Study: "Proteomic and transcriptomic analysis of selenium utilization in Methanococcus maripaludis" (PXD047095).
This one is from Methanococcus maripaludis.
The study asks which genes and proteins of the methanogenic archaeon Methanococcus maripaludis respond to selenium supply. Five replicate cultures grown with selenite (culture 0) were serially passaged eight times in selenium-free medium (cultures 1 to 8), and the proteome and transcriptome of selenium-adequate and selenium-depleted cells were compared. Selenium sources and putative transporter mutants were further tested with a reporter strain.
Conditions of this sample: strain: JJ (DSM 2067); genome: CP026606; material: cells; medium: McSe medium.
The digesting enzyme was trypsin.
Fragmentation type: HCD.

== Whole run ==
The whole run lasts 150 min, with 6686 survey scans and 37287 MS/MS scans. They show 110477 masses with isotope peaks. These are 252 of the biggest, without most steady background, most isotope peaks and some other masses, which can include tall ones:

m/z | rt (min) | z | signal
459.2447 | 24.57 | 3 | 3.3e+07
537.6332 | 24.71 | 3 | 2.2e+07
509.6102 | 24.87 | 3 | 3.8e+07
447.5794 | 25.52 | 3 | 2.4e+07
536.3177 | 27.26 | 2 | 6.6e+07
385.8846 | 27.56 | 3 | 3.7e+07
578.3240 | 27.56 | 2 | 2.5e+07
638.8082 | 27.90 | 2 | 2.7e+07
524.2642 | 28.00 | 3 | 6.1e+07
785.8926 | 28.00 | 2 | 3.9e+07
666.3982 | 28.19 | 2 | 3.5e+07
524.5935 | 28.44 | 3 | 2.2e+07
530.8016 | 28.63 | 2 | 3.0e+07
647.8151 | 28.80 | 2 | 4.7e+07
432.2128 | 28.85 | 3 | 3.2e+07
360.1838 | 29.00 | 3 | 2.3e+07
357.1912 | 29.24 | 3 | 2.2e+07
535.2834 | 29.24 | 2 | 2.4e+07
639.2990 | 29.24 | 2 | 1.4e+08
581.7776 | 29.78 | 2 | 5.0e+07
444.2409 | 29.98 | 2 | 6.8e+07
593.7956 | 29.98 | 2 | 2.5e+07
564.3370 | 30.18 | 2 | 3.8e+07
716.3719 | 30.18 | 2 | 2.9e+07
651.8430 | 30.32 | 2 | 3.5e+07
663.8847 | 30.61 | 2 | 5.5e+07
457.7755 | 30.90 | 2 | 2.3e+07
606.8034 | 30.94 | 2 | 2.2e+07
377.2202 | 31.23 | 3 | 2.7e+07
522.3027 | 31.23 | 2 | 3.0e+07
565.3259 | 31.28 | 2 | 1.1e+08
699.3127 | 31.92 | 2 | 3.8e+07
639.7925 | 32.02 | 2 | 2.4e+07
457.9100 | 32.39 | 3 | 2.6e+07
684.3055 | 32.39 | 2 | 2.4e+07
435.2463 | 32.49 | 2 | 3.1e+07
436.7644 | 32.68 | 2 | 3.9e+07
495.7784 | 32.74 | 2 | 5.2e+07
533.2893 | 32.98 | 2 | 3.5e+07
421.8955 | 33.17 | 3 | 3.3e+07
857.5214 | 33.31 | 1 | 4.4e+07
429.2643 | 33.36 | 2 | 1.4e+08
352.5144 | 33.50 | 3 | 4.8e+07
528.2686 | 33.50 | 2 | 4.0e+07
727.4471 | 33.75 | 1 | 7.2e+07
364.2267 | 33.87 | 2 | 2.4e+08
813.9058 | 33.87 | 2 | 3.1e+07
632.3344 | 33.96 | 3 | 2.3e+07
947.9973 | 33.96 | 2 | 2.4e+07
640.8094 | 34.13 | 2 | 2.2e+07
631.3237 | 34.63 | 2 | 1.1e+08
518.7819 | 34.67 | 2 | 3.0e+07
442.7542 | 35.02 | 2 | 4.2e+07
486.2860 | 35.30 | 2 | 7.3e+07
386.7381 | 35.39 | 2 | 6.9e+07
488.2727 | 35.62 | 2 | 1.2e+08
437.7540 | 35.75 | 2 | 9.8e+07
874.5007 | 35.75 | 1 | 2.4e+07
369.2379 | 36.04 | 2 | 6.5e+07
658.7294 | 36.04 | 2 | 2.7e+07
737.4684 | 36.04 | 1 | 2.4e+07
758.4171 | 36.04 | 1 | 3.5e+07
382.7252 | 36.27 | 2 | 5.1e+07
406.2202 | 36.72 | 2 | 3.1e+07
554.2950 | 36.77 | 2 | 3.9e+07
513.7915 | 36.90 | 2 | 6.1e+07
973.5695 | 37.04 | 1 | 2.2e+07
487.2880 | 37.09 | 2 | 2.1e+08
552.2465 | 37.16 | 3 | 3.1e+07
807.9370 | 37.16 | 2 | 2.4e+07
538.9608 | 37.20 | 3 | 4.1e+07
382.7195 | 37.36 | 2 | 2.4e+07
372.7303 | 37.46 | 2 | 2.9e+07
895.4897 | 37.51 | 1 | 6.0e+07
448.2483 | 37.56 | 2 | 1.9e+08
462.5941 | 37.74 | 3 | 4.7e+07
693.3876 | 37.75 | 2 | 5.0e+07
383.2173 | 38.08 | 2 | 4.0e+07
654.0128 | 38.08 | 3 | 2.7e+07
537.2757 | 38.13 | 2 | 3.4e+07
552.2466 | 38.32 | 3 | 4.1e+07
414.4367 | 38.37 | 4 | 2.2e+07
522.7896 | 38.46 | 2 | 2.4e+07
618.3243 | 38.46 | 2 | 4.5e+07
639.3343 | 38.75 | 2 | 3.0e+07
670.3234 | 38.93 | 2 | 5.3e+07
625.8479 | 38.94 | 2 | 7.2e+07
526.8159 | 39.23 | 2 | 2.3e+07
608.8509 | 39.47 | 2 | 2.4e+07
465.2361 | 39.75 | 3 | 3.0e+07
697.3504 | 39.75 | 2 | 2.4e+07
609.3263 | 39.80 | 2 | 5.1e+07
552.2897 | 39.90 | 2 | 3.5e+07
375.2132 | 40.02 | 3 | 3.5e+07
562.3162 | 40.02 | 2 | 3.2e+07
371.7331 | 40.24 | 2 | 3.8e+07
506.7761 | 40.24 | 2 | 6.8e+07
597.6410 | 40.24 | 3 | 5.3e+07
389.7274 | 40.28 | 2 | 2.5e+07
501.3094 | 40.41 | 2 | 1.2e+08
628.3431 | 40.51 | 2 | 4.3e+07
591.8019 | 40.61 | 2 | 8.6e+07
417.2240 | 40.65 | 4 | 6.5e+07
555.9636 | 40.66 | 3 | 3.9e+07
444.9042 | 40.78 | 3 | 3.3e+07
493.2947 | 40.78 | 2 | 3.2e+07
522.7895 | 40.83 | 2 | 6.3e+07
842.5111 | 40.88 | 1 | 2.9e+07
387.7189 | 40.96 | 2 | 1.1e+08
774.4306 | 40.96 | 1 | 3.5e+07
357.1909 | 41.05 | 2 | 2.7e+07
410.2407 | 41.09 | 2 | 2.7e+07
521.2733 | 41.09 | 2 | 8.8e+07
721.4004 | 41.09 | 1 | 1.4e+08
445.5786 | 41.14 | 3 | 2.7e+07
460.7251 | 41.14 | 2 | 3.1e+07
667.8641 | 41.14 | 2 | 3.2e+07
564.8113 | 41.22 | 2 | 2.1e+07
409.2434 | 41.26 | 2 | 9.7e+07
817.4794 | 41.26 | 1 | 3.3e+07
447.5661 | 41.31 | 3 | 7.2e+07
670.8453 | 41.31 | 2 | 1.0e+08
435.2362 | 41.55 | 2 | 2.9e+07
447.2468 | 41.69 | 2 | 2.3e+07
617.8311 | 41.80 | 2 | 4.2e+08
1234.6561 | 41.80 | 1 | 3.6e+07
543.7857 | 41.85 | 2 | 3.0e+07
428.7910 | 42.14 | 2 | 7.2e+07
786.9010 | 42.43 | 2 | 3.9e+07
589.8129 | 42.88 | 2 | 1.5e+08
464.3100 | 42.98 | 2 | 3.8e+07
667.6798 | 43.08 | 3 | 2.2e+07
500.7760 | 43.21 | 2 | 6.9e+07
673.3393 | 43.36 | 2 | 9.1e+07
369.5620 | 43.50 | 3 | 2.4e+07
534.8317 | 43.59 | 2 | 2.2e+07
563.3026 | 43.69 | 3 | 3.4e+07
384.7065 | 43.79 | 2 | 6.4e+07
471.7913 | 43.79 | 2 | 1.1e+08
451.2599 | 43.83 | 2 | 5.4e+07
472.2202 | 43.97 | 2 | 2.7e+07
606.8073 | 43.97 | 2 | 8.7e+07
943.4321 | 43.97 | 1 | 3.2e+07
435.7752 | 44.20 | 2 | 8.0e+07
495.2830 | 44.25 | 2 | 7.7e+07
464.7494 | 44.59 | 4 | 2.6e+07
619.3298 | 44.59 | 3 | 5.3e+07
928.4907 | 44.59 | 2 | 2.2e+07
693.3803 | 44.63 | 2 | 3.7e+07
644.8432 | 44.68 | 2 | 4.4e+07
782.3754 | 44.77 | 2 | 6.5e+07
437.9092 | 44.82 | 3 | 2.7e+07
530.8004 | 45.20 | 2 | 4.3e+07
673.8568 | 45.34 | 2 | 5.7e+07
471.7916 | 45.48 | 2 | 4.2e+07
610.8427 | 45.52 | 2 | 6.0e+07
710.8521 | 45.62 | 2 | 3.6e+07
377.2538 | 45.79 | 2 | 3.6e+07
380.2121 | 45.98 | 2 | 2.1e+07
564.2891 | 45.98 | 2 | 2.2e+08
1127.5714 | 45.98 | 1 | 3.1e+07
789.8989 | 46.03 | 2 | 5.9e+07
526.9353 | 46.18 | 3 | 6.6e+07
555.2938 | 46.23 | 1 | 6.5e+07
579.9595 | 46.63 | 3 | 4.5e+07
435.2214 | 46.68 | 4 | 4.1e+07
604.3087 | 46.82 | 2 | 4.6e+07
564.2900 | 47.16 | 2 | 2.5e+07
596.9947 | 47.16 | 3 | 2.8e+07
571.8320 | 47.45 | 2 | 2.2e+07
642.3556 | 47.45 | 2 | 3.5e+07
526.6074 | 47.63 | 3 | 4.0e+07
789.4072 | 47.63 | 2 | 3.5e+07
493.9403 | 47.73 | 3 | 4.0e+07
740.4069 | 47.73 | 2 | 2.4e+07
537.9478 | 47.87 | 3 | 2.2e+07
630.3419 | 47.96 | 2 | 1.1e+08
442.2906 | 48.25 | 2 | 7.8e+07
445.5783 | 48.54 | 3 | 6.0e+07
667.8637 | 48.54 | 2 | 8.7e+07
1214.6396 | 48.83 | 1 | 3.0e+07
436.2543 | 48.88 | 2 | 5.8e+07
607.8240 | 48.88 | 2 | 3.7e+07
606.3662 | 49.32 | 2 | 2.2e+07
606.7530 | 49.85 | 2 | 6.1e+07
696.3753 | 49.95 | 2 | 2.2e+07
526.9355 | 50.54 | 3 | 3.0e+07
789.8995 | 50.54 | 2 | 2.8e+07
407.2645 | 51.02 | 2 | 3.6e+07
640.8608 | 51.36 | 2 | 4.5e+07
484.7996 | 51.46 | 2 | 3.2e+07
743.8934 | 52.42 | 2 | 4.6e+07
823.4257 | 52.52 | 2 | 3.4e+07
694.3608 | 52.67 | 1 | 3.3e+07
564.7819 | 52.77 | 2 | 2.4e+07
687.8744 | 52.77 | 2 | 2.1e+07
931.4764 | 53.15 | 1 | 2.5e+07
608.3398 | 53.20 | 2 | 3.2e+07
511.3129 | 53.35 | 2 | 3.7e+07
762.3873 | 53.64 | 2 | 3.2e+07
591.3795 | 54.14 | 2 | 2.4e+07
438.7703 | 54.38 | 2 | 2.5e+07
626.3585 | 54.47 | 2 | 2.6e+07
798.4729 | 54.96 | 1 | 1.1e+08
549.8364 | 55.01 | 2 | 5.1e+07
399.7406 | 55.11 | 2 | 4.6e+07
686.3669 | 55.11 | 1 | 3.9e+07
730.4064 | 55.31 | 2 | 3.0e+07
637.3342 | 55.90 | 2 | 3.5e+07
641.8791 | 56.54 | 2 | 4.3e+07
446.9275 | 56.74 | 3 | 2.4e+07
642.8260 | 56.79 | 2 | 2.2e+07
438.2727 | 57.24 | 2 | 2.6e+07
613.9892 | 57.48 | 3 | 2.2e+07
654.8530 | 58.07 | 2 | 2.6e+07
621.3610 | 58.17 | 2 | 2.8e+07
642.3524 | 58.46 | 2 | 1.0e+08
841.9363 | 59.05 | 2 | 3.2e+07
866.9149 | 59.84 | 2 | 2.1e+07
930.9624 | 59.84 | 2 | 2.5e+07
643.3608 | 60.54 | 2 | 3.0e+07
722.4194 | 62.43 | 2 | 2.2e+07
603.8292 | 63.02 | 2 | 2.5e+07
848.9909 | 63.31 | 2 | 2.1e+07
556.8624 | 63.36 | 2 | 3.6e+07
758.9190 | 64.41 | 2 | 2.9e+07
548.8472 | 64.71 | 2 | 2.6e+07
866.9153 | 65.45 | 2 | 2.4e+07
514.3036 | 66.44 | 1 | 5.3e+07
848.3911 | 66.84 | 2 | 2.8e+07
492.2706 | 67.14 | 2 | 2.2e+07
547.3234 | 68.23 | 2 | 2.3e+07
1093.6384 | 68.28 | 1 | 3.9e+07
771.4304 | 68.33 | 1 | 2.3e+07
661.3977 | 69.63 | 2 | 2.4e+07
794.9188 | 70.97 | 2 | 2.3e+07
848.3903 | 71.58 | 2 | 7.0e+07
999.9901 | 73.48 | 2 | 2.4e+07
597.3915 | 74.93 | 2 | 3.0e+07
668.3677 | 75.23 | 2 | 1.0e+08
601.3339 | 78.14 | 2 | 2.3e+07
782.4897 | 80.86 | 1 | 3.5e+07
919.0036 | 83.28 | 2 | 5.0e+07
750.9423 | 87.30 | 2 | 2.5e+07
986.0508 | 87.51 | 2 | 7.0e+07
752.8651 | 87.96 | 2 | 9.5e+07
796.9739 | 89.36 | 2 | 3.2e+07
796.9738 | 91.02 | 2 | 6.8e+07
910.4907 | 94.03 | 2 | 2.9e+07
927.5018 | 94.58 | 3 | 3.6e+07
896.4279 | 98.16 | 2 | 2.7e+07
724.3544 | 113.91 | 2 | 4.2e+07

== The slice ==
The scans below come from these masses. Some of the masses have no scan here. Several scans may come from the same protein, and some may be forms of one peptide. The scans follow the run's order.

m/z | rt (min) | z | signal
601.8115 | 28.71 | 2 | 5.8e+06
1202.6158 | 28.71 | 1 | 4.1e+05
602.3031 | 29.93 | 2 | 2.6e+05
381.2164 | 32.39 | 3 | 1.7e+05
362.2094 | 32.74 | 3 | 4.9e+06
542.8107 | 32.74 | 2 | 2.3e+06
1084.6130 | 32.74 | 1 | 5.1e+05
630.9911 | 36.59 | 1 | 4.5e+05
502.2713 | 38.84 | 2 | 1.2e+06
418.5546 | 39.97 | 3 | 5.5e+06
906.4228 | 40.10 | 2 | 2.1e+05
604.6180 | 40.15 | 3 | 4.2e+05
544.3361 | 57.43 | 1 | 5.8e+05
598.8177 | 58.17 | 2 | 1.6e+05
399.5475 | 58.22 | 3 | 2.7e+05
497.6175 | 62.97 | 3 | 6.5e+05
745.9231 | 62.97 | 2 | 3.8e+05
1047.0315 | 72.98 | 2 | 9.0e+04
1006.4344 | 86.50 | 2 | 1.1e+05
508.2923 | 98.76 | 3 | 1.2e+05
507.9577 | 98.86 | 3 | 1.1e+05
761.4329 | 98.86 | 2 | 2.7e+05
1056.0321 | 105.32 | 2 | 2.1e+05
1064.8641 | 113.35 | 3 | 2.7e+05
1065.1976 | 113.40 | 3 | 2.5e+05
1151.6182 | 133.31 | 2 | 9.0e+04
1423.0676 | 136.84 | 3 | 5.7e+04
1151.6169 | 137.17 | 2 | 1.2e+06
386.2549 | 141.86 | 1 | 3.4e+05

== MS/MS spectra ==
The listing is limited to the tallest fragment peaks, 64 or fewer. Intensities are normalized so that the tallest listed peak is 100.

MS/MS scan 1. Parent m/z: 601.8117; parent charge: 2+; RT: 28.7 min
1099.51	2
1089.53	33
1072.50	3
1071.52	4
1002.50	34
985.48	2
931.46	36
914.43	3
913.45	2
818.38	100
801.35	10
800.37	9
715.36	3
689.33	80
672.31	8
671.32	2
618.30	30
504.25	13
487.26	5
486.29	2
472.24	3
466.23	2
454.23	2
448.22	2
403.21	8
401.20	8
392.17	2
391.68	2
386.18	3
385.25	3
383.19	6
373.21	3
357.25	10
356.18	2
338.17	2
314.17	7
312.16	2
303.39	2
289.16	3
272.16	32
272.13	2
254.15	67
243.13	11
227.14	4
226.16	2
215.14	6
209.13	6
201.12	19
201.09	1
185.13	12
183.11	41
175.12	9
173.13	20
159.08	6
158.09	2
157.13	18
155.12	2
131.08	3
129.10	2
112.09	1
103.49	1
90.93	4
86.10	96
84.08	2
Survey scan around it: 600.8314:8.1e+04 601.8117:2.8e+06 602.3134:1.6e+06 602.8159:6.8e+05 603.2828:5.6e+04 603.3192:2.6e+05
Putative IDs:
* ISALEANTNNR, 99%
Assignments: 818.38 is y7+; 86.10 is immonium L/I; 689.33 is y6+; 254.15 is b3-H2O+; 183.11 is b2-H2O+; 931.46 is y8+; 1002.50 is y9+; 1089.53 is y10+; 272.16 is b3+; 618.30 is y5+; 173.13 is a2+; 201.12 is b2+; 157.13 is AL-CO internal; 504.25 is y4+; 185.13 is AL internal; 243.13 is LE internal; 357.25 is a4+; 801.35 is y7-NH3+; 800.37 is y7-H2O+; 175.12 is y1+; 672.31 is y6-NH3+; 401.20 is SALE internal; 403.21 is y3+; 314.17 is ALE internal; 159.08 is SA internal; 215.14 is LE-CO internal; 1071.52 is y10-H2O+; 131.08 is SA-CO internal; 289.16 is y2+; 914.43 is y8-NH3+; 1072.50 is y10-NH3+; 385.25 is b4+; 386.18 is y3-NH3+; 985.48 is y9-NH3+; 466.23 is y8++; 272.13 is y2-NH3+; 671.32 is y6-H2O+; 158.09 is y1-NH3+; 913.45 is y8-H2O+; 201.09 is EA internal; 112.09 is immonium R-NH3

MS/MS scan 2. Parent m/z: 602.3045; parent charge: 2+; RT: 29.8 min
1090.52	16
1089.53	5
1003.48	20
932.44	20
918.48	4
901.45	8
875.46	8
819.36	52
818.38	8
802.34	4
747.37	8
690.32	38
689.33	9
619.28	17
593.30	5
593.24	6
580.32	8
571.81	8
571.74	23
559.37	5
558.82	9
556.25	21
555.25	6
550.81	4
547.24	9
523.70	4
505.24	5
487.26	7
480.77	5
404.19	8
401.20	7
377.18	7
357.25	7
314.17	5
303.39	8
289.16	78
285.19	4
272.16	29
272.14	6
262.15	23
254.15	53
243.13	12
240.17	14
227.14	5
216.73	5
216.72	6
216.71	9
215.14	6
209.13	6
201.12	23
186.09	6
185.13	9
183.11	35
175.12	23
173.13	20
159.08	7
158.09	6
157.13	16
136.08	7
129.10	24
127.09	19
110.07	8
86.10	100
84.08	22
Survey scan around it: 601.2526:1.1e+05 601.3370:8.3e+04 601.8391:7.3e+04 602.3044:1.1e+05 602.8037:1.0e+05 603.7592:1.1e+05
Compared with scan 1, this peptide measures about 0.99 Da heavier. Recurring here: scan 1's b2+, b3+, y1+ and y2+. Shifted by that mass: scan 1's y3+ to 404.19, y4+ to 505.24, y5+ to 619.28, y6+ to 690.32, y7+ to 819.36.
Putative IDs:
* ISALEANTN[+0.9840]NR, 99%
Assignments: 86.10 is immonium L/I; 289.16 is y2+; 254.15 is b3-H2O+; 819.36 is y7+; 690.32 is y6+; 183.11 is b2-H2O+; 272.16 is b3+; 175.12 is y1+; 201.12 is b2+; 1003.48 is y9+; 932.44 is y8+; 173.13 is a2+; 619.28 is y5+; 1090.52 is y10+; 157.13 is AL-CO internal; 243.13 is LE internal; 185.13 is AL internal; 404.19 is y3+; 401.20 is SALE internal; 159.08 is SA internal; 186.09 is AN internal; 272.14 is y2-NH3+; 215.14 is LE-CO internal; 158.09 is y1-NH3+; 593.30 is parent-H2O++; 505.24 is y4+; 314.17 is ALE internal; 802.34 is y7-NH3+

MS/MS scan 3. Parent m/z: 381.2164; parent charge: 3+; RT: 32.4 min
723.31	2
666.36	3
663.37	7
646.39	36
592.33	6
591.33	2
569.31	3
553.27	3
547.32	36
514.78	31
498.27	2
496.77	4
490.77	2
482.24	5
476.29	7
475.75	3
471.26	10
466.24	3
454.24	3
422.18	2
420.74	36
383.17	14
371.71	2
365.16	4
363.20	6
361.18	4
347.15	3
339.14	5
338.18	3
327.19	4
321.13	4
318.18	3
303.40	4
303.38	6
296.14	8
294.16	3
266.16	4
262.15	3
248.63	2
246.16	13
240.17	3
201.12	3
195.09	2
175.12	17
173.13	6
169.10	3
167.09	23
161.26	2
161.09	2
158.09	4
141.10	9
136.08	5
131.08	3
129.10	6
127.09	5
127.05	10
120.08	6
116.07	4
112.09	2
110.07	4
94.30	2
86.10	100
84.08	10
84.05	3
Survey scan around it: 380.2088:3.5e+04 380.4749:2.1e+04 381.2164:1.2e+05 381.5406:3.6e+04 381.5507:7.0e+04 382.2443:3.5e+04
Putative IDs:
* ISTH[+57.0215]VALTSR, 90%
Assignments: 86.10 is immonium L/I; 420.74 is y7++; 547.32 is y5+; 646.39 is y6+; 514.78 is y9++; 175.12 is y1+; 383.17 is STH[+57.0215] internal; 471.26 is y8++; 296.14 is TH[+57.0215] internal; 476.29 is y4+; 173.13 is a2+; 363.20 is y3+; 482.24 is STH[+57.0215]V internal; 365.16 is STH[+57.0215]-H2O internal; 110.07 is immonium H; 266.16 is H[+57.0215]V-CO internal; 158.09 is y1-NH3+; 666.36 is b6+; 294.16 is H[+57.0215]V internal; 466.24 is TH[+57.0215]VA internal; 262.15 is y2+; 201.12 is b2+; 248.63 is b4++; 112.09 is immonium R-NH3

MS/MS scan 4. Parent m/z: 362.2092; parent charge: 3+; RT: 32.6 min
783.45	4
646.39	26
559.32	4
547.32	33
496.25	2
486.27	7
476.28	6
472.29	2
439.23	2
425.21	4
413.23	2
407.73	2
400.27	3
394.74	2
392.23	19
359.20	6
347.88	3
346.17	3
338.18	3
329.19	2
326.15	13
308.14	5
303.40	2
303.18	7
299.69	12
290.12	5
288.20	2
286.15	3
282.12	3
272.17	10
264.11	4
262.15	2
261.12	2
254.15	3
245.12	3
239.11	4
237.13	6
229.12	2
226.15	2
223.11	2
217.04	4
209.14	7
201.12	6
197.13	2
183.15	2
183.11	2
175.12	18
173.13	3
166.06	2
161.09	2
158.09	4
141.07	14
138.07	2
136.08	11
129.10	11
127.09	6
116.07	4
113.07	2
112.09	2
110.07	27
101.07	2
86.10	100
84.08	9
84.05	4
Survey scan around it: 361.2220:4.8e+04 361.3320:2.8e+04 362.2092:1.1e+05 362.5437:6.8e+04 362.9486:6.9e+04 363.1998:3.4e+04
Relative to scan 3, this peptide measures about 57.02 Da lighter. Shared peaks include scan 3's b2+, y1+, y2+, y4+, y5+ and y6+. Moved by the same mass, divided by the ion's charge: scan 3's y7++ to 392.23, y9++ to 486.27.
Putative IDs:
* ISTHVALTSR, 99%
Assignments: 86.10 is immonium L/I; 547.32 is y5+; 110.07 is immonium H; 646.39 is y6+; 392.23 is y7++; 175.12 is y1+; 326.15 is STH internal; 209.14 is HV-CO internal; 486.27 is y9++; 237.13 is HV internal; 476.28 is y4+; 201.12 is b2+; 308.14 is STH-H2O internal; 239.11 is TH internal; 783.45 is y7+; 158.09 is y1-NH3+; 425.21 is STHV internal; 173.13 is a2+; 346.17 is y3-NH3+; 338.18 is THV internal; 245.12 is y2-NH3+; 183.11 is b2-H2O+; 112.09 is immonium R-NH3; 262.15 is y2+; 439.23 is b4+

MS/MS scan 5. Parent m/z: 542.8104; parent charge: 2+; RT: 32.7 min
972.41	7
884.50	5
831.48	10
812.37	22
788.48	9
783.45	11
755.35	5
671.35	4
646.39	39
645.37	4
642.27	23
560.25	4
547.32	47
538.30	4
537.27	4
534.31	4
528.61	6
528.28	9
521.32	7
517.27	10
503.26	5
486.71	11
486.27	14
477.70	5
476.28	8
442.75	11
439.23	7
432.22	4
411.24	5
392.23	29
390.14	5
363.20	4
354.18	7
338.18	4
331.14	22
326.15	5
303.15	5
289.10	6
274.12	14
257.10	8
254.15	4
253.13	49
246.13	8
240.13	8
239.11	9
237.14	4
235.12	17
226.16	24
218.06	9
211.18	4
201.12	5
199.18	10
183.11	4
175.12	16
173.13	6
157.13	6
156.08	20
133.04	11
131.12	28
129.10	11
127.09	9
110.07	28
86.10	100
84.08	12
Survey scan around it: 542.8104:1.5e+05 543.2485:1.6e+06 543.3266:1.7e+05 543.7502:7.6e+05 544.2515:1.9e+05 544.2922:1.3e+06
Same neutral mass as scan 4, at another charge and at about the same time. The peaks in common include that scan's b4+, y1+, y4+, y5+, y6+, y7+, y7++ and y9++.
Putative IDs:
* ISTHVALTSR, 99%
Assignments: 86.10 is immonium L/I; 547.32 is y5+; 646.39 is y6+; 392.23 is y7++; 110.07 is immonium H; 175.12 is y1+; 486.27 is y9++; 442.75 is y8++; 783.45 is y7+; 239.11 is TH internal; 476.28 is y4+; 439.23 is b4+; 173.13 is a2+; 411.24 is a4+; 884.50 is y8+; 201.12 is b2+; 326.15 is STH internal; 237.14 is HV internal; 363.20 is y3+; 183.11 is b2-H2O+; 338.18 is THV internal; 538.30 is b5+

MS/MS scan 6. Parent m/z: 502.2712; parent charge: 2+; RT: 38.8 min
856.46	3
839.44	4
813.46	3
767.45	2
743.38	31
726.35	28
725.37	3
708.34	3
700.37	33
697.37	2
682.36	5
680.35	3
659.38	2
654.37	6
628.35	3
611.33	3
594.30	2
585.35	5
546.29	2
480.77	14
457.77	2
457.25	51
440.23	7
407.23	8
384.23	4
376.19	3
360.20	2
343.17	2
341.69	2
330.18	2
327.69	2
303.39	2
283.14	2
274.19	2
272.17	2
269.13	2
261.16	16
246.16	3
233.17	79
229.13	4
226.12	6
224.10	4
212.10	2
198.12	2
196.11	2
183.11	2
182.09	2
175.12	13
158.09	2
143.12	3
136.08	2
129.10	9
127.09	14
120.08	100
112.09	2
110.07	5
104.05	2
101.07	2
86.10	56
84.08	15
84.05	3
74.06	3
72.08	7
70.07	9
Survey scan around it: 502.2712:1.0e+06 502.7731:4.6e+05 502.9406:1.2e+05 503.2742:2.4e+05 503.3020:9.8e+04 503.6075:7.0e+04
Putative IDs:
* FISSHKER, 40%
Assignments: 120.08 is immonium F; 233.17 is a2+; 86.10 is immonium L/I; 700.37 is b6+; 743.38 is y6+; 726.35 is y6-NH3+; 261.16 is b2+; 84.08 is immonium K-NH3; 175.12 is y1+; 440.23 is SSHK internal; 682.36 is b6-H2O+; 110.07 is immonium H; 839.44 is y7-NH3+; 856.46 is y7+; 725.37 is y6-H2O+; 84.05 is immonium E-H2O; 112.09 is immonium R-NH3; 158.09 is y1-NH3+; 341.69 is b6-H2O++; 330.18 is b3-H2O+

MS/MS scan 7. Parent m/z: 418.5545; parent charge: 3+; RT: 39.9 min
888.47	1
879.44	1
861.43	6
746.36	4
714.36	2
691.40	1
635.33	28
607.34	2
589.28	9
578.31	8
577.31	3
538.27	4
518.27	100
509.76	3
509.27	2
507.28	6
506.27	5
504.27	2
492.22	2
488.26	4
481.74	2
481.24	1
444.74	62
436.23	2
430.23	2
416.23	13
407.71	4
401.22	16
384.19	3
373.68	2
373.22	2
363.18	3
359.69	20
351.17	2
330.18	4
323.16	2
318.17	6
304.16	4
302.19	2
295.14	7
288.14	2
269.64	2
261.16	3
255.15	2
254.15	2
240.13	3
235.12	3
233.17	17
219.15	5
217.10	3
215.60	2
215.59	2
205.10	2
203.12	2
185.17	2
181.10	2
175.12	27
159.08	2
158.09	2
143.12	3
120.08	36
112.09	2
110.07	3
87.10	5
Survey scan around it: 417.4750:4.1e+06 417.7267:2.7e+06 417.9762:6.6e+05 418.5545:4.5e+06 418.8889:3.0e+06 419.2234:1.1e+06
Putative IDs:
* [+57.0215]-IFGLMPHPER, 40%
* IFGLM[+57.0215]PHPER, 35%
Positional isomers that this scan does not fully resolve.
Assignments (first sequence): 120.08 is immonium F; 635.33 is y5+; 175.12 is y1+; 401.22 is y3+; 318.17 is y5++; 304.16 is y2+; 538.27 is y4+; 143.12 is a1+; 110.07 is immonium H; 384.19 is y3-NH3+; 158.09 is y1-NH3+; 112.09 is immonium R-NH3; 269.64 is y4++

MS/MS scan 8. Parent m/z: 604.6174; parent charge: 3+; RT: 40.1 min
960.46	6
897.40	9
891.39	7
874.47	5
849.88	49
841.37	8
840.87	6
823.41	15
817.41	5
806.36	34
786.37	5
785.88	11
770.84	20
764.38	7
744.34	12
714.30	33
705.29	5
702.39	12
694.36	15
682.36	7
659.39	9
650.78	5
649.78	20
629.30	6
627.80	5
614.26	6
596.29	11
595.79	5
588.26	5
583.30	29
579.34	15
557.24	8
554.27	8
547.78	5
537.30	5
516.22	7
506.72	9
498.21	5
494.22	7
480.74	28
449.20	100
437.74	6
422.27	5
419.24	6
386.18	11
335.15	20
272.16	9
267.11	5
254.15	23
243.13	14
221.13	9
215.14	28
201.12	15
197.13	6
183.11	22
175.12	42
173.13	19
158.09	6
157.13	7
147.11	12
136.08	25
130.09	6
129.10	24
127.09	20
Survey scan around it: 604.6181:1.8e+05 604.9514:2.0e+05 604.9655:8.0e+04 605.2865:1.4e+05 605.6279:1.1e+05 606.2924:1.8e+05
Relative to scan 2, the neutral mass is about 608.24 Da heavier. Recurring here: scan 2's b2+, b3+ and y1+. Moved by the same mass: that scan's y2+ to 897.40 (y6+ here).
Putative IDs:
* ISALEANTN[+0.9840]NRYEC[+57.0215]R, 98%
Assignments: 449.20 is y6++; 849.88 is y14++; 175.12 is y1+; 806.36 is y13++; 714.30 is y11++; 215.14 is LE-CO internal; 136.08 is immonium Y; 254.15 is b3-H2O+; 183.11 is b2-H2O+; 770.84 is y12++; 649.78 is y10++; 335.15 is y2+; 173.13 is a2+; 201.12 is b2+; 243.13 is LE internal; 272.16 is b3+; 897.40 is y6+; 506.72 is y7++; 557.24 is y8++; 841.37 is y14-NH3++; 158.09 is y1-NH3+; 840.87 is y14-H2O++; 614.26 is y9++; 705.29 is y11-H2O++; 498.21 is y7-NH3++

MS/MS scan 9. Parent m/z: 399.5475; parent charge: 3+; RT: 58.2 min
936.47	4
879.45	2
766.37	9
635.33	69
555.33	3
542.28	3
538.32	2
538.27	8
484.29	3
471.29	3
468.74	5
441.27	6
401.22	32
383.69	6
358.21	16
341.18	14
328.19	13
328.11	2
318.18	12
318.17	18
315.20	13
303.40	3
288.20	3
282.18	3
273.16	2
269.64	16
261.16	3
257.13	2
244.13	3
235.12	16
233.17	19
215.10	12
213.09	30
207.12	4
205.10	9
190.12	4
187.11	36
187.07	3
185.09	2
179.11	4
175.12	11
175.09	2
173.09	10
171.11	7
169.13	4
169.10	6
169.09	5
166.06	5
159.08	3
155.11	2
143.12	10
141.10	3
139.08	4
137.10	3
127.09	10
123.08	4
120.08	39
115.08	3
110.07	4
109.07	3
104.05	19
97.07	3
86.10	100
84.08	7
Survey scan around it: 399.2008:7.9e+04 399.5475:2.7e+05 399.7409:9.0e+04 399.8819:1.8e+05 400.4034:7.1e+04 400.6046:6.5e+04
Putative IDs:
* IFGLMPHPER, 99%
Assignments: 86.10 is immonium L/I; 635.33 is y5+; 120.08 is immonium F; 401.22 is y3+; 233.17 is a2+; 104.05 is immonium M; 318.17 is y5++; 269.64 is y4++; 235.12 is PH internal; 318.18 is b3+; 175.12 is y1+; 143.12 is GL-CO internal; 766.37 is y6+; 205.10 is FG internal; 538.27 is y4+; 171.11 is GL internal; 383.69 is y6++; 468.74 is y8++; 207.12 is PH-CO internal; 110.07 is immonium H; 936.47 is y8+; 261.16 is b2+; 542.28 is y9++; 879.45 is y7+

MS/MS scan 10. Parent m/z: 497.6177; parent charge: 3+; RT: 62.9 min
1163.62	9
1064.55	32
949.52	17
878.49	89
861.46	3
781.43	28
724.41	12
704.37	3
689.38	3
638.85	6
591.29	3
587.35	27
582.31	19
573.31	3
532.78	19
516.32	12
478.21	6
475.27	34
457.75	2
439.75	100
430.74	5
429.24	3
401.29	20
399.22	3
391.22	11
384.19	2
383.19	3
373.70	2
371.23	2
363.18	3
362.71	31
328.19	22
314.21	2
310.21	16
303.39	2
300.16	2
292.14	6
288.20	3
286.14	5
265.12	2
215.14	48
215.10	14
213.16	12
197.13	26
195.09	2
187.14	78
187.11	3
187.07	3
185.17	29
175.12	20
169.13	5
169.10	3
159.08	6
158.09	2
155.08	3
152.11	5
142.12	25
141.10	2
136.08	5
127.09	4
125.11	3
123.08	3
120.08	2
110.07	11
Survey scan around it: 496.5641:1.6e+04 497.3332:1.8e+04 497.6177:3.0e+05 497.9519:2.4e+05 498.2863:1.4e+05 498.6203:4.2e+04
Putative IDs:
* ITLVDAPGHADLIR, 99%
Assignments: 439.75 is y8++; 878.49 is y8+; 187.14 is a2+; 215.14 is b2+; 475.27 is y9++; 1064.55 is y10+; 362.71 is y6++; 185.17 is LV-CO internal; 781.43 is y7+; 587.35 is y5+; 197.13 is b2-H2O+; 328.19 is LVD internal; 401.29 is y3+; 175.12 is y1+; 532.78 is y10++; 582.31 is y11++; 949.52 is y9+; 310.21 is b3-H2O+; 215.10 is VD internal; 724.41 is y6+; 213.16 is LV internal; 516.32 is y4+; 110.07 is immonium H; 391.22 is y7++; 1163.62 is y11+; 478.21 is PGHAD internal; 638.85 is y12++; 292.14 is PGH internal; 159.08 is DA-CO internal; 430.74 is y8-H2O++; 286.14 is VDA internal; 127.09 is PG-CO internal; 573.31 is y11-H2O++; 363.18 is APGH internal; 383.19 is VDAP internal; 288.20 is y2+; 689.38 is y13++; 429.24 is TLVD internal; 169.10 is AP internal; 861.46 is y8-NH3+; 155.08 is PG internal; 187.11 is VD-CO internal; 591.29 is PGHADL internal; 399.22 is LVDA internal; 187.07 is DA internal; 314.21 is TLV internal; 141.10 is AP-CO internal; 158.09 is y1-NH3+; 300.16 is ADL internal; 195.09 is GH internal

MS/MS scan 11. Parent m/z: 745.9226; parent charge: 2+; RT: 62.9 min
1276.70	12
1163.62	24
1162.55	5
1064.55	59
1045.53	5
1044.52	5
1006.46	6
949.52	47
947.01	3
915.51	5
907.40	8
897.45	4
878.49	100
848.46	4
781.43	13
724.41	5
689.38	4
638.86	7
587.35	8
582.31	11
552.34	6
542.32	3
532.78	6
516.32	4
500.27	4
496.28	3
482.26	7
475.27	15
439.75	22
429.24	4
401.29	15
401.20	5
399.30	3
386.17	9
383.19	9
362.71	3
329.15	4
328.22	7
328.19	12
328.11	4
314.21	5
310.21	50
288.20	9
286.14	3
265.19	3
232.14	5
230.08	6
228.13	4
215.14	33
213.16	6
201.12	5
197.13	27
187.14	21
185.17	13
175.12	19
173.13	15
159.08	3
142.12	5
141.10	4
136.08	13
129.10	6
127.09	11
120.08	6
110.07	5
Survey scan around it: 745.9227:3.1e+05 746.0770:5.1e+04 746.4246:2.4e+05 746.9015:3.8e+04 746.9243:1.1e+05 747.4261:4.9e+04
The same neutral mass as scan 10, in a different charge state and at about the same time. The peaks in common include that scan's y9+, y9++, y10+, y10++, y11+, y11++, y12++ and y13++.
Putative IDs:
* ITLVDAPGHADLIR, 99%
Assignments: 878.49 is y8+; 1064.55 is y10+; 310.21 is b3-H2O+; 949.52 is y9+; 215.14 is b2+; 197.13 is b2-H2O+; 1163.62 is y11+; 439.75 is y8++; 187.14 is a2+; 175.12 is y1+; 401.29 is y3+; 475.27 is y9++; 185.17 is LV-CO internal; 781.43 is y7+; 328.19 is LVD internal; 1276.70 is y12+; 582.31 is y11++; 288.20 is y2+; 383.19 is VDAP internal; 587.35 is y5+; 328.22 is b3+; 638.86 is y12++; 532.78 is y10++; 213.16 is LV internal; 110.07 is immonium H; 314.21 is TLV internal; 724.41 is y6+; 516.32 is y4+; 689.38 is y13++; 429.24 is TLVD internal; 542.32 is b5+; 286.14 is VDA internal

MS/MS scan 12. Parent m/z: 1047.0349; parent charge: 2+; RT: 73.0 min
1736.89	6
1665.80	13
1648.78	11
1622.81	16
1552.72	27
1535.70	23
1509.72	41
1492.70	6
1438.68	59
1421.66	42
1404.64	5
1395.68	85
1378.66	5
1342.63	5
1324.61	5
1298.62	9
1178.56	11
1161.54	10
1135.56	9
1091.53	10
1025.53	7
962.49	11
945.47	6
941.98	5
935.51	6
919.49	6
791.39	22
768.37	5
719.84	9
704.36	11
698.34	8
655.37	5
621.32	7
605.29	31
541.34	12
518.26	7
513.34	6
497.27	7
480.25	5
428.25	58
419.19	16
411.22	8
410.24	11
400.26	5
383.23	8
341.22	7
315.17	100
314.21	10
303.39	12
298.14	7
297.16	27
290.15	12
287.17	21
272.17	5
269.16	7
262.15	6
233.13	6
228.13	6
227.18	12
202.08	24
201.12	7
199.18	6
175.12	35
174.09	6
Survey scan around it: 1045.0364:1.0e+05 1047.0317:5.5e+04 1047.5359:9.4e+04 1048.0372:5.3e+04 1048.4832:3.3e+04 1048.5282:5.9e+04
Putative IDs:
* NSLLLNPYSEK[+43.0058]SVSVEDR, 90%
Assignments: 315.17 is b3+; 1438.68 is y12+; 428.25 is b4+; 1421.66 is y12-NH3+; 175.12 is y1+; 605.29 is y5+; 297.16 is b3-H2O+; 1552.72 is y13+; 202.08 is b2+; 1535.70 is y13-NH3+; 791.39 is y7+; 287.17 is a3+; 419.19 is y3+; 1665.80 is y14+; 290.15 is y2+; 227.18 is LL internal; 541.34 is b5+; 962.49 is y8+; 1648.78 is y14-NH3+; 1178.56 is y10+; 410.24 is b4-H2O+; 704.36 is y6+; 314.21 is SLL internal; 1161.54 is y10-NH3+; 1091.53 is y9+; 719.84 is y12++; 411.22 is b4-NH3+; 298.14 is b3-NH3+; 518.26 is y4+; 201.12 is SL internal; 341.22 is LLN internal; 199.18 is LL-CO internal; 228.13 is LN internal; 945.47 is y8-NH3+; 174.09 is a2+; 513.34 is a5+; 1324.61 is y11-NH3+; 400.26 is a4+

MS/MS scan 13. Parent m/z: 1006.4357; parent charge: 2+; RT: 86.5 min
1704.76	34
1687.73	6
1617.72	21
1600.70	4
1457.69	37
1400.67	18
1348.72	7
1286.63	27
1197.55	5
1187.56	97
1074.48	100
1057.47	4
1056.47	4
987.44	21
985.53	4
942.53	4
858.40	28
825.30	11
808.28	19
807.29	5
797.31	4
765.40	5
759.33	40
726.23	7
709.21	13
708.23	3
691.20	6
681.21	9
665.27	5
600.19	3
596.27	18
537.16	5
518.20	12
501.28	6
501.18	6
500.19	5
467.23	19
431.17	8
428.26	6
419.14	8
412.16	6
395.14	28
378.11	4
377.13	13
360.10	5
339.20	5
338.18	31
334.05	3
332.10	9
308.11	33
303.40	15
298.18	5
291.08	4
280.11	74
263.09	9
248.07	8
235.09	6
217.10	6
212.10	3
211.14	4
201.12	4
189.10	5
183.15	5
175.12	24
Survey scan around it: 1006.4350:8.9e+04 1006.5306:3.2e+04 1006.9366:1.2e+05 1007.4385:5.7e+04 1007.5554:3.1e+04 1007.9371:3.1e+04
Putative IDs:
* C[+57.0215]FSC[+57.0215]GNVISEVYEEYR, 99%
Assignments: 1074.48 is y8+; 1187.56 is y9+; 280.11 is a2+; 759.33 is y5+; 1457.69 is y12+; 1704.76 is y14+; 308.11 is b2+; 338.18 is y2+; 395.14 is b3+; 858.40 is y6+; 1286.63 is y10+; 175.12 is y1+; 987.44 is y7+; 1617.72 is y13+; 808.28 is b7-NH3+; 467.23 is y3+; 1400.67 is y11+; 596.27 is y4+; 709.21 is b6-NH3+; 377.13 is b3-H2O+; 825.30 is b7+; 332.10 is C[+57.0215]GN internal; 248.07 is SC[+57.0215] internal; 431.17 is C[+57.0215]GNV internal; 419.14 is SC[+57.0215]GN internal; 726.23 is b6+; 1687.73 is y14-NH3+; 807.29 is b7-H2O+; 537.16 is b4-H2O+; 1600.70 is y13-NH3+; 1057.47 is y8-H2O+ isotope; 201.12 is IS internal; 1056.47 is y8-H2O+; 797.31 is a7+; 708.23 is b6-H2O+

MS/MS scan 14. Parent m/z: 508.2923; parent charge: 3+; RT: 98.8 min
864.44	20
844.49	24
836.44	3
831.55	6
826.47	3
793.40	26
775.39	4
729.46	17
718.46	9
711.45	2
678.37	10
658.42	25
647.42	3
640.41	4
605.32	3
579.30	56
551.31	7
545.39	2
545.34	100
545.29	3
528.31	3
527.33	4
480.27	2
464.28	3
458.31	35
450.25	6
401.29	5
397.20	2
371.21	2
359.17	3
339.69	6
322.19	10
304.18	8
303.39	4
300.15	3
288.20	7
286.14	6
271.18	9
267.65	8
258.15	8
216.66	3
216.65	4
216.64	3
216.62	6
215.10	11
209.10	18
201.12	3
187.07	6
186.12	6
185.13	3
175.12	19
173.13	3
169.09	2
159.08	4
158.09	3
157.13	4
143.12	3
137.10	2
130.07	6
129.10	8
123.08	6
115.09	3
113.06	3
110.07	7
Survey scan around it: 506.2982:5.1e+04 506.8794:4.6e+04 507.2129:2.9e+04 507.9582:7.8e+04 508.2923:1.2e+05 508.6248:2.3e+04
Putative IDs:
* HALWAVDALSGIIR picked at isotope +1, 99%
Assignments: 545.34 is y5+; 579.30 is b5+; 458.31 is y4+; 793.40 is b7+; 658.42 is y6+; 844.49 is y8+; 864.44 is b8+; 175.12 is y1+; 209.10 is b2+; 729.46 is y7+; 215.10 is VD internal; 322.19 is b3+; 678.37 is b6+; 271.18 is y2-NH3+; 304.18 is b3-H2O+; 258.15 is LSG internal; 288.20 is y2+; 551.31 is a5+; 110.07 is immonium H; 339.69 is b6++; 286.14 is AVD internal; 187.07 is DA internal; 401.29 is y3+; 157.13 is AL-CO internal; 640.41 is y6-H2O+; 159.08 is DA-CO internal; 775.39 is b7-H2O+; 527.33 is y5-H2O+; 836.44 is a8+; 173.13 is LS-CO internal; 201.12 is LS internal; 158.09 is y1-NH3+; 528.31 is y5-NH3+; 185.13 is AL internal; 300.15 is DAL internal; 826.47 is y8-H2O+; 397.20 is b7++; 371.21 is ALW internal; 711.45 is y7-H2O+

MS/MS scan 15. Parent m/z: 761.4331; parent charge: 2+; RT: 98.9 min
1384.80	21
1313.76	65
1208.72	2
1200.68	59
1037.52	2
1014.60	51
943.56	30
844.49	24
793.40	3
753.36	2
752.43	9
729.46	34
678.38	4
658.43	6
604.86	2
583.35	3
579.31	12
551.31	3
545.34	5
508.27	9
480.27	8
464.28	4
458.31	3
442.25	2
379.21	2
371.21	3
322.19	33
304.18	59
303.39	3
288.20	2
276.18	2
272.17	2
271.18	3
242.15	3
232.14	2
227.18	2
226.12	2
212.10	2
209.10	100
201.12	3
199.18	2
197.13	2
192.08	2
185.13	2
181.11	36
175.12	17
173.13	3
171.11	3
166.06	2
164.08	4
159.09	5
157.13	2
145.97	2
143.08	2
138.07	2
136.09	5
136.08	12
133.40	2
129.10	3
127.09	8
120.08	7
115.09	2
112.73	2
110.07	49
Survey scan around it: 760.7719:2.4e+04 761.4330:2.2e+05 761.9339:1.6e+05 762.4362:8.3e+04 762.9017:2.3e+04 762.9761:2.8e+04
Putative IDs:
* HALWAVDALSGIIR, 99%
Assignments: 209.10 is b2+; 1313.76 is y12+; 1200.68 is y11+; 304.18 is b3-H2O+; 1014.60 is y10+; 110.07 is immonium H; 181.11 is a2+; 729.46 is y7+; 322.19 is b3+; 943.56 is y9+; 844.49 is y8+; 1384.80 is y13+; 175.12 is y1+; 579.31 is b5+; 752.43 is parent-H2O++; 508.27 is b4+; 480.27 is a4+; 658.43 is y6+; 159.09 is immonium W; 545.34 is y5+; 678.38 is b6+; 371.21 is ALW internal; 793.40 is b7+; 551.31 is a5+; 458.31 is y4+; 171.11 is AV internal; 271.18 is y2-NH3+; 201.12 is LS internal; 173.13 is LS-CO internal; 157.13 is AL-CO internal; 288.20 is y2+; 185.13 is AL internal; 227.18 is II internal; 199.18 is II-CO internal; 442.25 is ALWA internal

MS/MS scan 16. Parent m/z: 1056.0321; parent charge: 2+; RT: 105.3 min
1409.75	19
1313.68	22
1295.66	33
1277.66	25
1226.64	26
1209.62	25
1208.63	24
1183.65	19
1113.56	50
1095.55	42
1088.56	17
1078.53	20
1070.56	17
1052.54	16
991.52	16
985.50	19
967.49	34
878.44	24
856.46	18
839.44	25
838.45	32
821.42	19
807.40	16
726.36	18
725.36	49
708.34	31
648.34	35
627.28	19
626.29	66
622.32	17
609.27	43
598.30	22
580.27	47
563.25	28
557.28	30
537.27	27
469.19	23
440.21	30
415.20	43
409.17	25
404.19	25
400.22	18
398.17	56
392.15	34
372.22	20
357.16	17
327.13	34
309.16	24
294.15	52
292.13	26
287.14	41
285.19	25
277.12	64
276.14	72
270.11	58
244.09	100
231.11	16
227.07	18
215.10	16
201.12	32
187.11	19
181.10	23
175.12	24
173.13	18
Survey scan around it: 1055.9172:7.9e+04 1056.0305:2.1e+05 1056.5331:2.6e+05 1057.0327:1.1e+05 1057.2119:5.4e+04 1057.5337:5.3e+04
Putative IDs: not identified

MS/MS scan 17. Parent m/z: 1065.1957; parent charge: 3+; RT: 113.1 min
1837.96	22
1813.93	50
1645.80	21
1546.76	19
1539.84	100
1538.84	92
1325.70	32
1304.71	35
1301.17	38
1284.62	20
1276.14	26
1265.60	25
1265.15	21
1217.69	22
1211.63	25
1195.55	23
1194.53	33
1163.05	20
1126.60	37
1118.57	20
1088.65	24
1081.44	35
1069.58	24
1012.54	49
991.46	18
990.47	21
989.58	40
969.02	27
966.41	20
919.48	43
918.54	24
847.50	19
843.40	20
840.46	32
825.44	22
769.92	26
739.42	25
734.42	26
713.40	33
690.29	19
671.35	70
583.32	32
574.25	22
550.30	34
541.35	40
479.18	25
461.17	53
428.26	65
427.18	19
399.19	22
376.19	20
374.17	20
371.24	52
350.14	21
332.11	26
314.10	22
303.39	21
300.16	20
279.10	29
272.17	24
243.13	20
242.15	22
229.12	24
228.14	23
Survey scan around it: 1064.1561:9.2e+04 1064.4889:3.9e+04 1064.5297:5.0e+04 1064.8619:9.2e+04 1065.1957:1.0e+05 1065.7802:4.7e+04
Putative IDs:
* EAYDLADYN[+0.9840]LSVGNQPHSEVAALAIFLDR picked at isotope +1, 75%
* EAYDLADYNLSVGNQPHSEVAALAIFLDR picked at isotope +2, 15%
A deamidated peptide is hard to tell from a heavier isotope of the unmodified one.
Assignments (first sequence): 1539.84 is y14+ isotope; 1538.84 is y14+; 461.17 is b4-H2O+; 1012.54 is y19++; 919.48 is y17++; 989.58 is y9+; 1301.17 is y24++; 1126.60 is y21++; 1304.71 is y12+; 550.30 is y4+; 969.02 is y18++; 769.92 is y14++; 734.42 is y6+; 479.18 is b4+; 1265.60 is b24++; 918.54 is y8+; 1088.65 is y10+; 1217.69 is y11+; 574.25 is b5-H2O+; 1837.96 is y17+; 242.15 is VAA internal; 825.44 is y15-NH3++; 350.14 is AYD internal; 300.16 is DLA internal; 847.50 is y7+

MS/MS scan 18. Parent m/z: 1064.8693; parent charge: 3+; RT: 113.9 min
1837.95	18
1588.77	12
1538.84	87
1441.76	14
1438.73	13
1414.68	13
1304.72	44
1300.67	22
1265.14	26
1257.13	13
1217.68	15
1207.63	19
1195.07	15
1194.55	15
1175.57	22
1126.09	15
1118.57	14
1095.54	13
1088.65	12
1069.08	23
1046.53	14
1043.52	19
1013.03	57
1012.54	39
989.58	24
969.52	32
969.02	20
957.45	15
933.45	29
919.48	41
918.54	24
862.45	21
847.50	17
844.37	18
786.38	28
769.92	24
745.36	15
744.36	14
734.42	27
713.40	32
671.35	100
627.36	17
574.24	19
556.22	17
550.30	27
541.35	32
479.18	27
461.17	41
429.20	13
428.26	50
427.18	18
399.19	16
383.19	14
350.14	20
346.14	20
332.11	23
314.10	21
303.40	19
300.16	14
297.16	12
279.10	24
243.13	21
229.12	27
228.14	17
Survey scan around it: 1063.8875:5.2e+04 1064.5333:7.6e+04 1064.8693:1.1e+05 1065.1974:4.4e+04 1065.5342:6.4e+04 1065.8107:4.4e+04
Putative IDs:
* EAYDLADYNLSVGNQPHSEVAALAIFLDR picked at isotope +1, 99%
Assignments: 1538.84 is y14+; 1013.03 is y19++ isotope; 1304.72 is y12+; 919.48 is y17++; 461.17 is b4-H2O+; 1012.54 is y19++; 969.52 is y18++ isotope; 229.12 is DL internal; 479.18 is b4+; 550.30 is y4+; 734.42 is y6+; 1265.14 is y23++; 279.10 is YD internal; 769.92 is y14++; 918.54 is y8+; 989.58 is y9+; 1069.08 is y20++; 1300.67 is y24++; 969.02 is y18++; 346.14 is b3-H2O+; 350.14 is AYD internal; 574.24 is b5-H2O+; 1207.63 is y22++; 1837.95 is y17+; 228.14 is NL internal; 847.50 is y7+; 1217.68 is y11+; 1126.09 is y21++; 300.16 is DLA internal; 1441.76 is y13+; 1088.65 is y10+

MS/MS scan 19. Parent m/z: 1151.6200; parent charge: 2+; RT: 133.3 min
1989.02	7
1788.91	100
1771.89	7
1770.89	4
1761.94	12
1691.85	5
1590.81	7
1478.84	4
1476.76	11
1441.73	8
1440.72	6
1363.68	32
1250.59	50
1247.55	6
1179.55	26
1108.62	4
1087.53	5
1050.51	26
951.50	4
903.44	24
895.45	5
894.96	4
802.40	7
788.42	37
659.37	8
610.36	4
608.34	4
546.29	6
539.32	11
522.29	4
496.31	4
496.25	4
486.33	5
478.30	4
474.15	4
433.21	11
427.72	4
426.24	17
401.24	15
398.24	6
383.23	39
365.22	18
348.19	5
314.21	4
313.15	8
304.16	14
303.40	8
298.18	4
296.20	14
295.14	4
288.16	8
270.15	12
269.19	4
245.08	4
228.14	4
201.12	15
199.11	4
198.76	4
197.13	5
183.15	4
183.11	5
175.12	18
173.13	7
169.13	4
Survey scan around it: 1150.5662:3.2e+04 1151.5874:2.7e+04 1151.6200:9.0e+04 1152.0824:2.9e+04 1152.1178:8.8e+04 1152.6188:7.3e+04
Putative IDs:
* ISISLPTNLLAEFDEIIEER, 99%
Assignments: 1788.91 is y15+; 1250.59 is y10+; 383.23 is b4-H2O+; 788.42 is y6+; 1363.68 is y11+; 1050.51 is y8+; 1179.55 is y9+; 903.44 is y7+; 175.12 is y1+; 426.24 is LPTN internal; 201.12 is b2+; 401.24 is b4+; 296.20 is b3-H2O+; 304.16 is y2+; 270.15 is SIS-H2O internal; 539.32 is PTNLL internal; 433.21 is y3+; 1476.76 is y12+; 313.15 is PTN internal; 288.16 is SIS internal; 659.37 is y5+; 1989.02 is y17+; 1771.89 is y15-NH3+; 1590.81 is y13+; 173.13 is a2+; 546.29 is y4+; 895.45 is y15++ isotope; 183.11 is b2-H2O+; 1691.85 is y14+; 228.14 is NL internal; 314.21 is b3+; 199.11 is PT internal; 894.96 is y15++; 295.14 is PTN-H2O internal; 245.08 is DE internal; 951.50 is y16++; 298.18 is SLP internal; 1770.89 is y15-H2O+; 496.31 is b5-H2O+; 610.36 is PTNLLA internal

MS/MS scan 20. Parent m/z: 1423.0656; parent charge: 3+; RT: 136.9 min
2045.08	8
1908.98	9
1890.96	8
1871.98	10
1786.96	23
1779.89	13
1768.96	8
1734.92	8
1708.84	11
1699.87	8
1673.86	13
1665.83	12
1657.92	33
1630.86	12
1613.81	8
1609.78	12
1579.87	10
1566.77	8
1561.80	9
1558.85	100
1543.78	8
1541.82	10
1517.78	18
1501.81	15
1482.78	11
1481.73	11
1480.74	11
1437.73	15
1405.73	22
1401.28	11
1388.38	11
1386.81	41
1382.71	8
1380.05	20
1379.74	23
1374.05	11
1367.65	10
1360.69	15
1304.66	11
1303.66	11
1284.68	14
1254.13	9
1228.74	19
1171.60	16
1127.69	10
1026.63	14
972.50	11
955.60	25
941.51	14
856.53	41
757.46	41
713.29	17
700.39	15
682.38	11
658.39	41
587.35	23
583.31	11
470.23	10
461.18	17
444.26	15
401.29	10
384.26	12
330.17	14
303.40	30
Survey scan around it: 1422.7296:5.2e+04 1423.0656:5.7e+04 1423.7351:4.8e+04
Putative IDs: none found

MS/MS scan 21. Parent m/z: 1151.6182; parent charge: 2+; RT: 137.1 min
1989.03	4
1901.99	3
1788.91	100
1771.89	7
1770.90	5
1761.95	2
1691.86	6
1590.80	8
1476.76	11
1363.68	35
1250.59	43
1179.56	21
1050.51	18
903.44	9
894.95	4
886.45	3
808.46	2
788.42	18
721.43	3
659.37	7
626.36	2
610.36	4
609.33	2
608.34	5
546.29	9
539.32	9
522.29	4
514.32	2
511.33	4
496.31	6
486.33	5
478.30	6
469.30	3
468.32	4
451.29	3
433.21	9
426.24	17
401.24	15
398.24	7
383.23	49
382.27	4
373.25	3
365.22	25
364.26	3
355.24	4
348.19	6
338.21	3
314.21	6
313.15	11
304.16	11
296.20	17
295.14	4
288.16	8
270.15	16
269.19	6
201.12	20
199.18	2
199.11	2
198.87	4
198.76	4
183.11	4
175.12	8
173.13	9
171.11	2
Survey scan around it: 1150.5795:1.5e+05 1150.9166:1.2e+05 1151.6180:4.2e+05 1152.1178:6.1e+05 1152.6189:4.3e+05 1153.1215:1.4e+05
Same precursor as scan 19, but 4 min later. Shared peaks include that scan's y10+, y11+, y12+, y13+, y14+, y15+, y15++ and y17+.
Putative IDs:
* ISISLPTNLLAEFDEIIEER, 99%
Assignments: 1788.91 is y15+; 383.23 is b4-H2O+; 1250.59 is y10+; 1363.68 is y11+; 1179.56 is y9+; 201.12 is b2+; 788.42 is y6+; 1050.51 is y8+; 426.24 is LPTN internal; 296.20 is b3-H2O+; 270.15 is SIS-H2O internal; 401.24 is b4+; 313.15 is PTN internal; 1476.76 is y12+; 304.16 is y2+; 433.21 is y3+; 539.32 is PTNLL internal; 903.44 is y7+; 546.29 is y4+; 173.13 is a2+; 288.16 is SIS internal; 175.12 is y1+; 1590.80 is y13+; 1771.89 is y15-NH3+; 659.37 is y5+; 314.21 is b3+; 1691.86 is y14+; 496.31 is b5-H2O+; 486.33 is a5+; 1770.90 is y15-H2O+; 894.95 is y15++; 183.11 is b2-H2O+; 295.14 is PTN-H2O internal; 1989.03 is y17+; 610.36 is PTNLLA internal; 1901.99 is y16+; 886.45 is y15-NH3++; 373.25 is a4+; 199.11 is PT internal; 514.32 is b5+; 171.11 is PT-CO internal; 808.46 is b8-H2O+

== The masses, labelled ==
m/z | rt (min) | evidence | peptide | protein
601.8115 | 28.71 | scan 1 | ISALEANTNNR | Phosphoribosylformylglycinamidine synthase subunit PurQ (A0A2L1CAD5)
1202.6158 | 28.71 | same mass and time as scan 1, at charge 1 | ISALEANTNNR | Phosphoribosylformylglycinamidine synthase subunit PurQ (A0A2L1CAD5)
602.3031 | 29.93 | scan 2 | ISALEANTN[+0.9840]NR | Phosphoribosylformylglycinamidine synthase subunit PurQ (A0A2L1CAD5)
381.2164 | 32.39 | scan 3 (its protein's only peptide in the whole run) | ISTH[+57.0215]VALTSR | MMP1425 (or a close relative) (rests on one peptide)
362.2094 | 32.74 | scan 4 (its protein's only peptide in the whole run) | ISTHVALTSR | MMP1425 (or a close relative) (rests on one peptide)
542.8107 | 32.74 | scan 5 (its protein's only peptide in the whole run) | ISTHVALTSR | MMP1425 (or a close relative) (rests on one peptide)
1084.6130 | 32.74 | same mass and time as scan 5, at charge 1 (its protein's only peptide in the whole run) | ISTHVALTSR | MMP1425 (or a close relative) (rests on one peptide)
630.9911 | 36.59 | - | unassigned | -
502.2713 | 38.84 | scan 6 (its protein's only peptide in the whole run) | FISSHKER (only a guess) | feoB, if the peptide is right (rests on one peptide)
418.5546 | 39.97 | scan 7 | [+57.0215]-IFGLMPHPER (only a guess) | Phosphoribosylformylglycinamidine synthase subunit PurQ (A0A2L1CAD5), if the peptide is right
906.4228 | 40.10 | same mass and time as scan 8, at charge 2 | ISALEANTN[+0.9840]NRYEC[+57.0215]R | Phosphoribosylformylglycinamidine synthase subunit PurQ (A0A2L1CAD5)
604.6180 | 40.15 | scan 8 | ISALEANTN[+0.9840]NRYEC[+57.0215]R | Phosphoribosylformylglycinamidine synthase subunit PurQ (A0A2L1CAD5)
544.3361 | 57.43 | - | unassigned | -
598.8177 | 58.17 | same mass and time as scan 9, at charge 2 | IFGLMPHPER | Phosphoribosylformylglycinamidine synthase subunit PurQ (A0A2L1CAD5)
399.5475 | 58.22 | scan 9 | IFGLMPHPER | Phosphoribosylformylglycinamidine synthase subunit PurQ (A0A2L1CAD5)
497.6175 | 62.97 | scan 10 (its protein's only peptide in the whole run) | ITLVDAPGHADLIR | Selenocysteine-specific elongation factor (A0A8T4CRK5) (rests on one peptide)
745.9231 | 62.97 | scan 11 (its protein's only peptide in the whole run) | ITLVDAPGHADLIR | Selenocysteine-specific elongation factor (A0A8T4CRK5) (rests on one peptide)
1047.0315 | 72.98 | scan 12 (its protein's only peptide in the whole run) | NSLLLNPYSEK[+43.0058]SVSVEDR | 16S rRNA aminocarboxypropyltransferase (A0A2L1CAG6) (rests on one peptide)
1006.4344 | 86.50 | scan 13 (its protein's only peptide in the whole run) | C[+57.0215]FSC[+57.0215]GNVISEVYEEYR | rpo10 (rests on one peptide)
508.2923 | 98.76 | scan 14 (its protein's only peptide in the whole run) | HALWAVDALSGIIR picked at isotope +1 | Putative hydrolase (HD superfamily) (A0A8T4GZS3) (rests on one peptide)
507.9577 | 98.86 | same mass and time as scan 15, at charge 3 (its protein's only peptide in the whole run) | HALWAVDALSGIIR | Putative hydrolase (HD superfamily) (A0A8T4GZS3) (rests on one peptide)
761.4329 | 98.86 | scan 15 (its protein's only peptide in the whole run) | HALWAVDALSGIIR | Putative hydrolase (HD superfamily) (A0A8T4GZS3) (rests on one peptide)
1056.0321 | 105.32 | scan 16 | unassigned | -
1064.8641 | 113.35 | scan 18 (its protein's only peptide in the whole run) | EAYDLADYNLSVGNQPHSEVAALAIFLDR picked at isotope +1 | MMP1425 (or a close relative) (rests on one peptide)
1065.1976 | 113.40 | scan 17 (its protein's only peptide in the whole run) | EAYDLADYN[+0.9840]LSVGNQPHSEVAALAIFLDR picked at isotope +1 (uncertain) | MMP1425 (or a close relative) (rests on one peptide)
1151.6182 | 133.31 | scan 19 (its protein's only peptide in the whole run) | ISISLPTNLLAEFDEIIEER | MMP0020 (or a close relative) (rests on one peptide)
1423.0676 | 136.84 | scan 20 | unassigned | -
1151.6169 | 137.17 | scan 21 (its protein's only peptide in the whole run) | ISISLPTNLLAEFDEIIEER | MMP0020 (or a close relative) (rests on one peptide)
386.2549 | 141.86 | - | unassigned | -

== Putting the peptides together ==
- Scans 1, 2, 8 and 9: 3 peptides of Phosphoribosylformylglycinamidine synthase subunit PurQ (purL_3, A0A2L1CAD5). These scans cover residues 121-135 and 219-228 of its 272 residues. Scan 7 may belong here too.
- Scans 3, 4, 5, 17 and 18: 2 peptides of tRNA (cytidine(56)-2'-O)-methyltransferase (MMP1425, Q6LXC7). These scans cover residues 18-27 and 119-147 of its 179 residues. Each could also come from a close relative.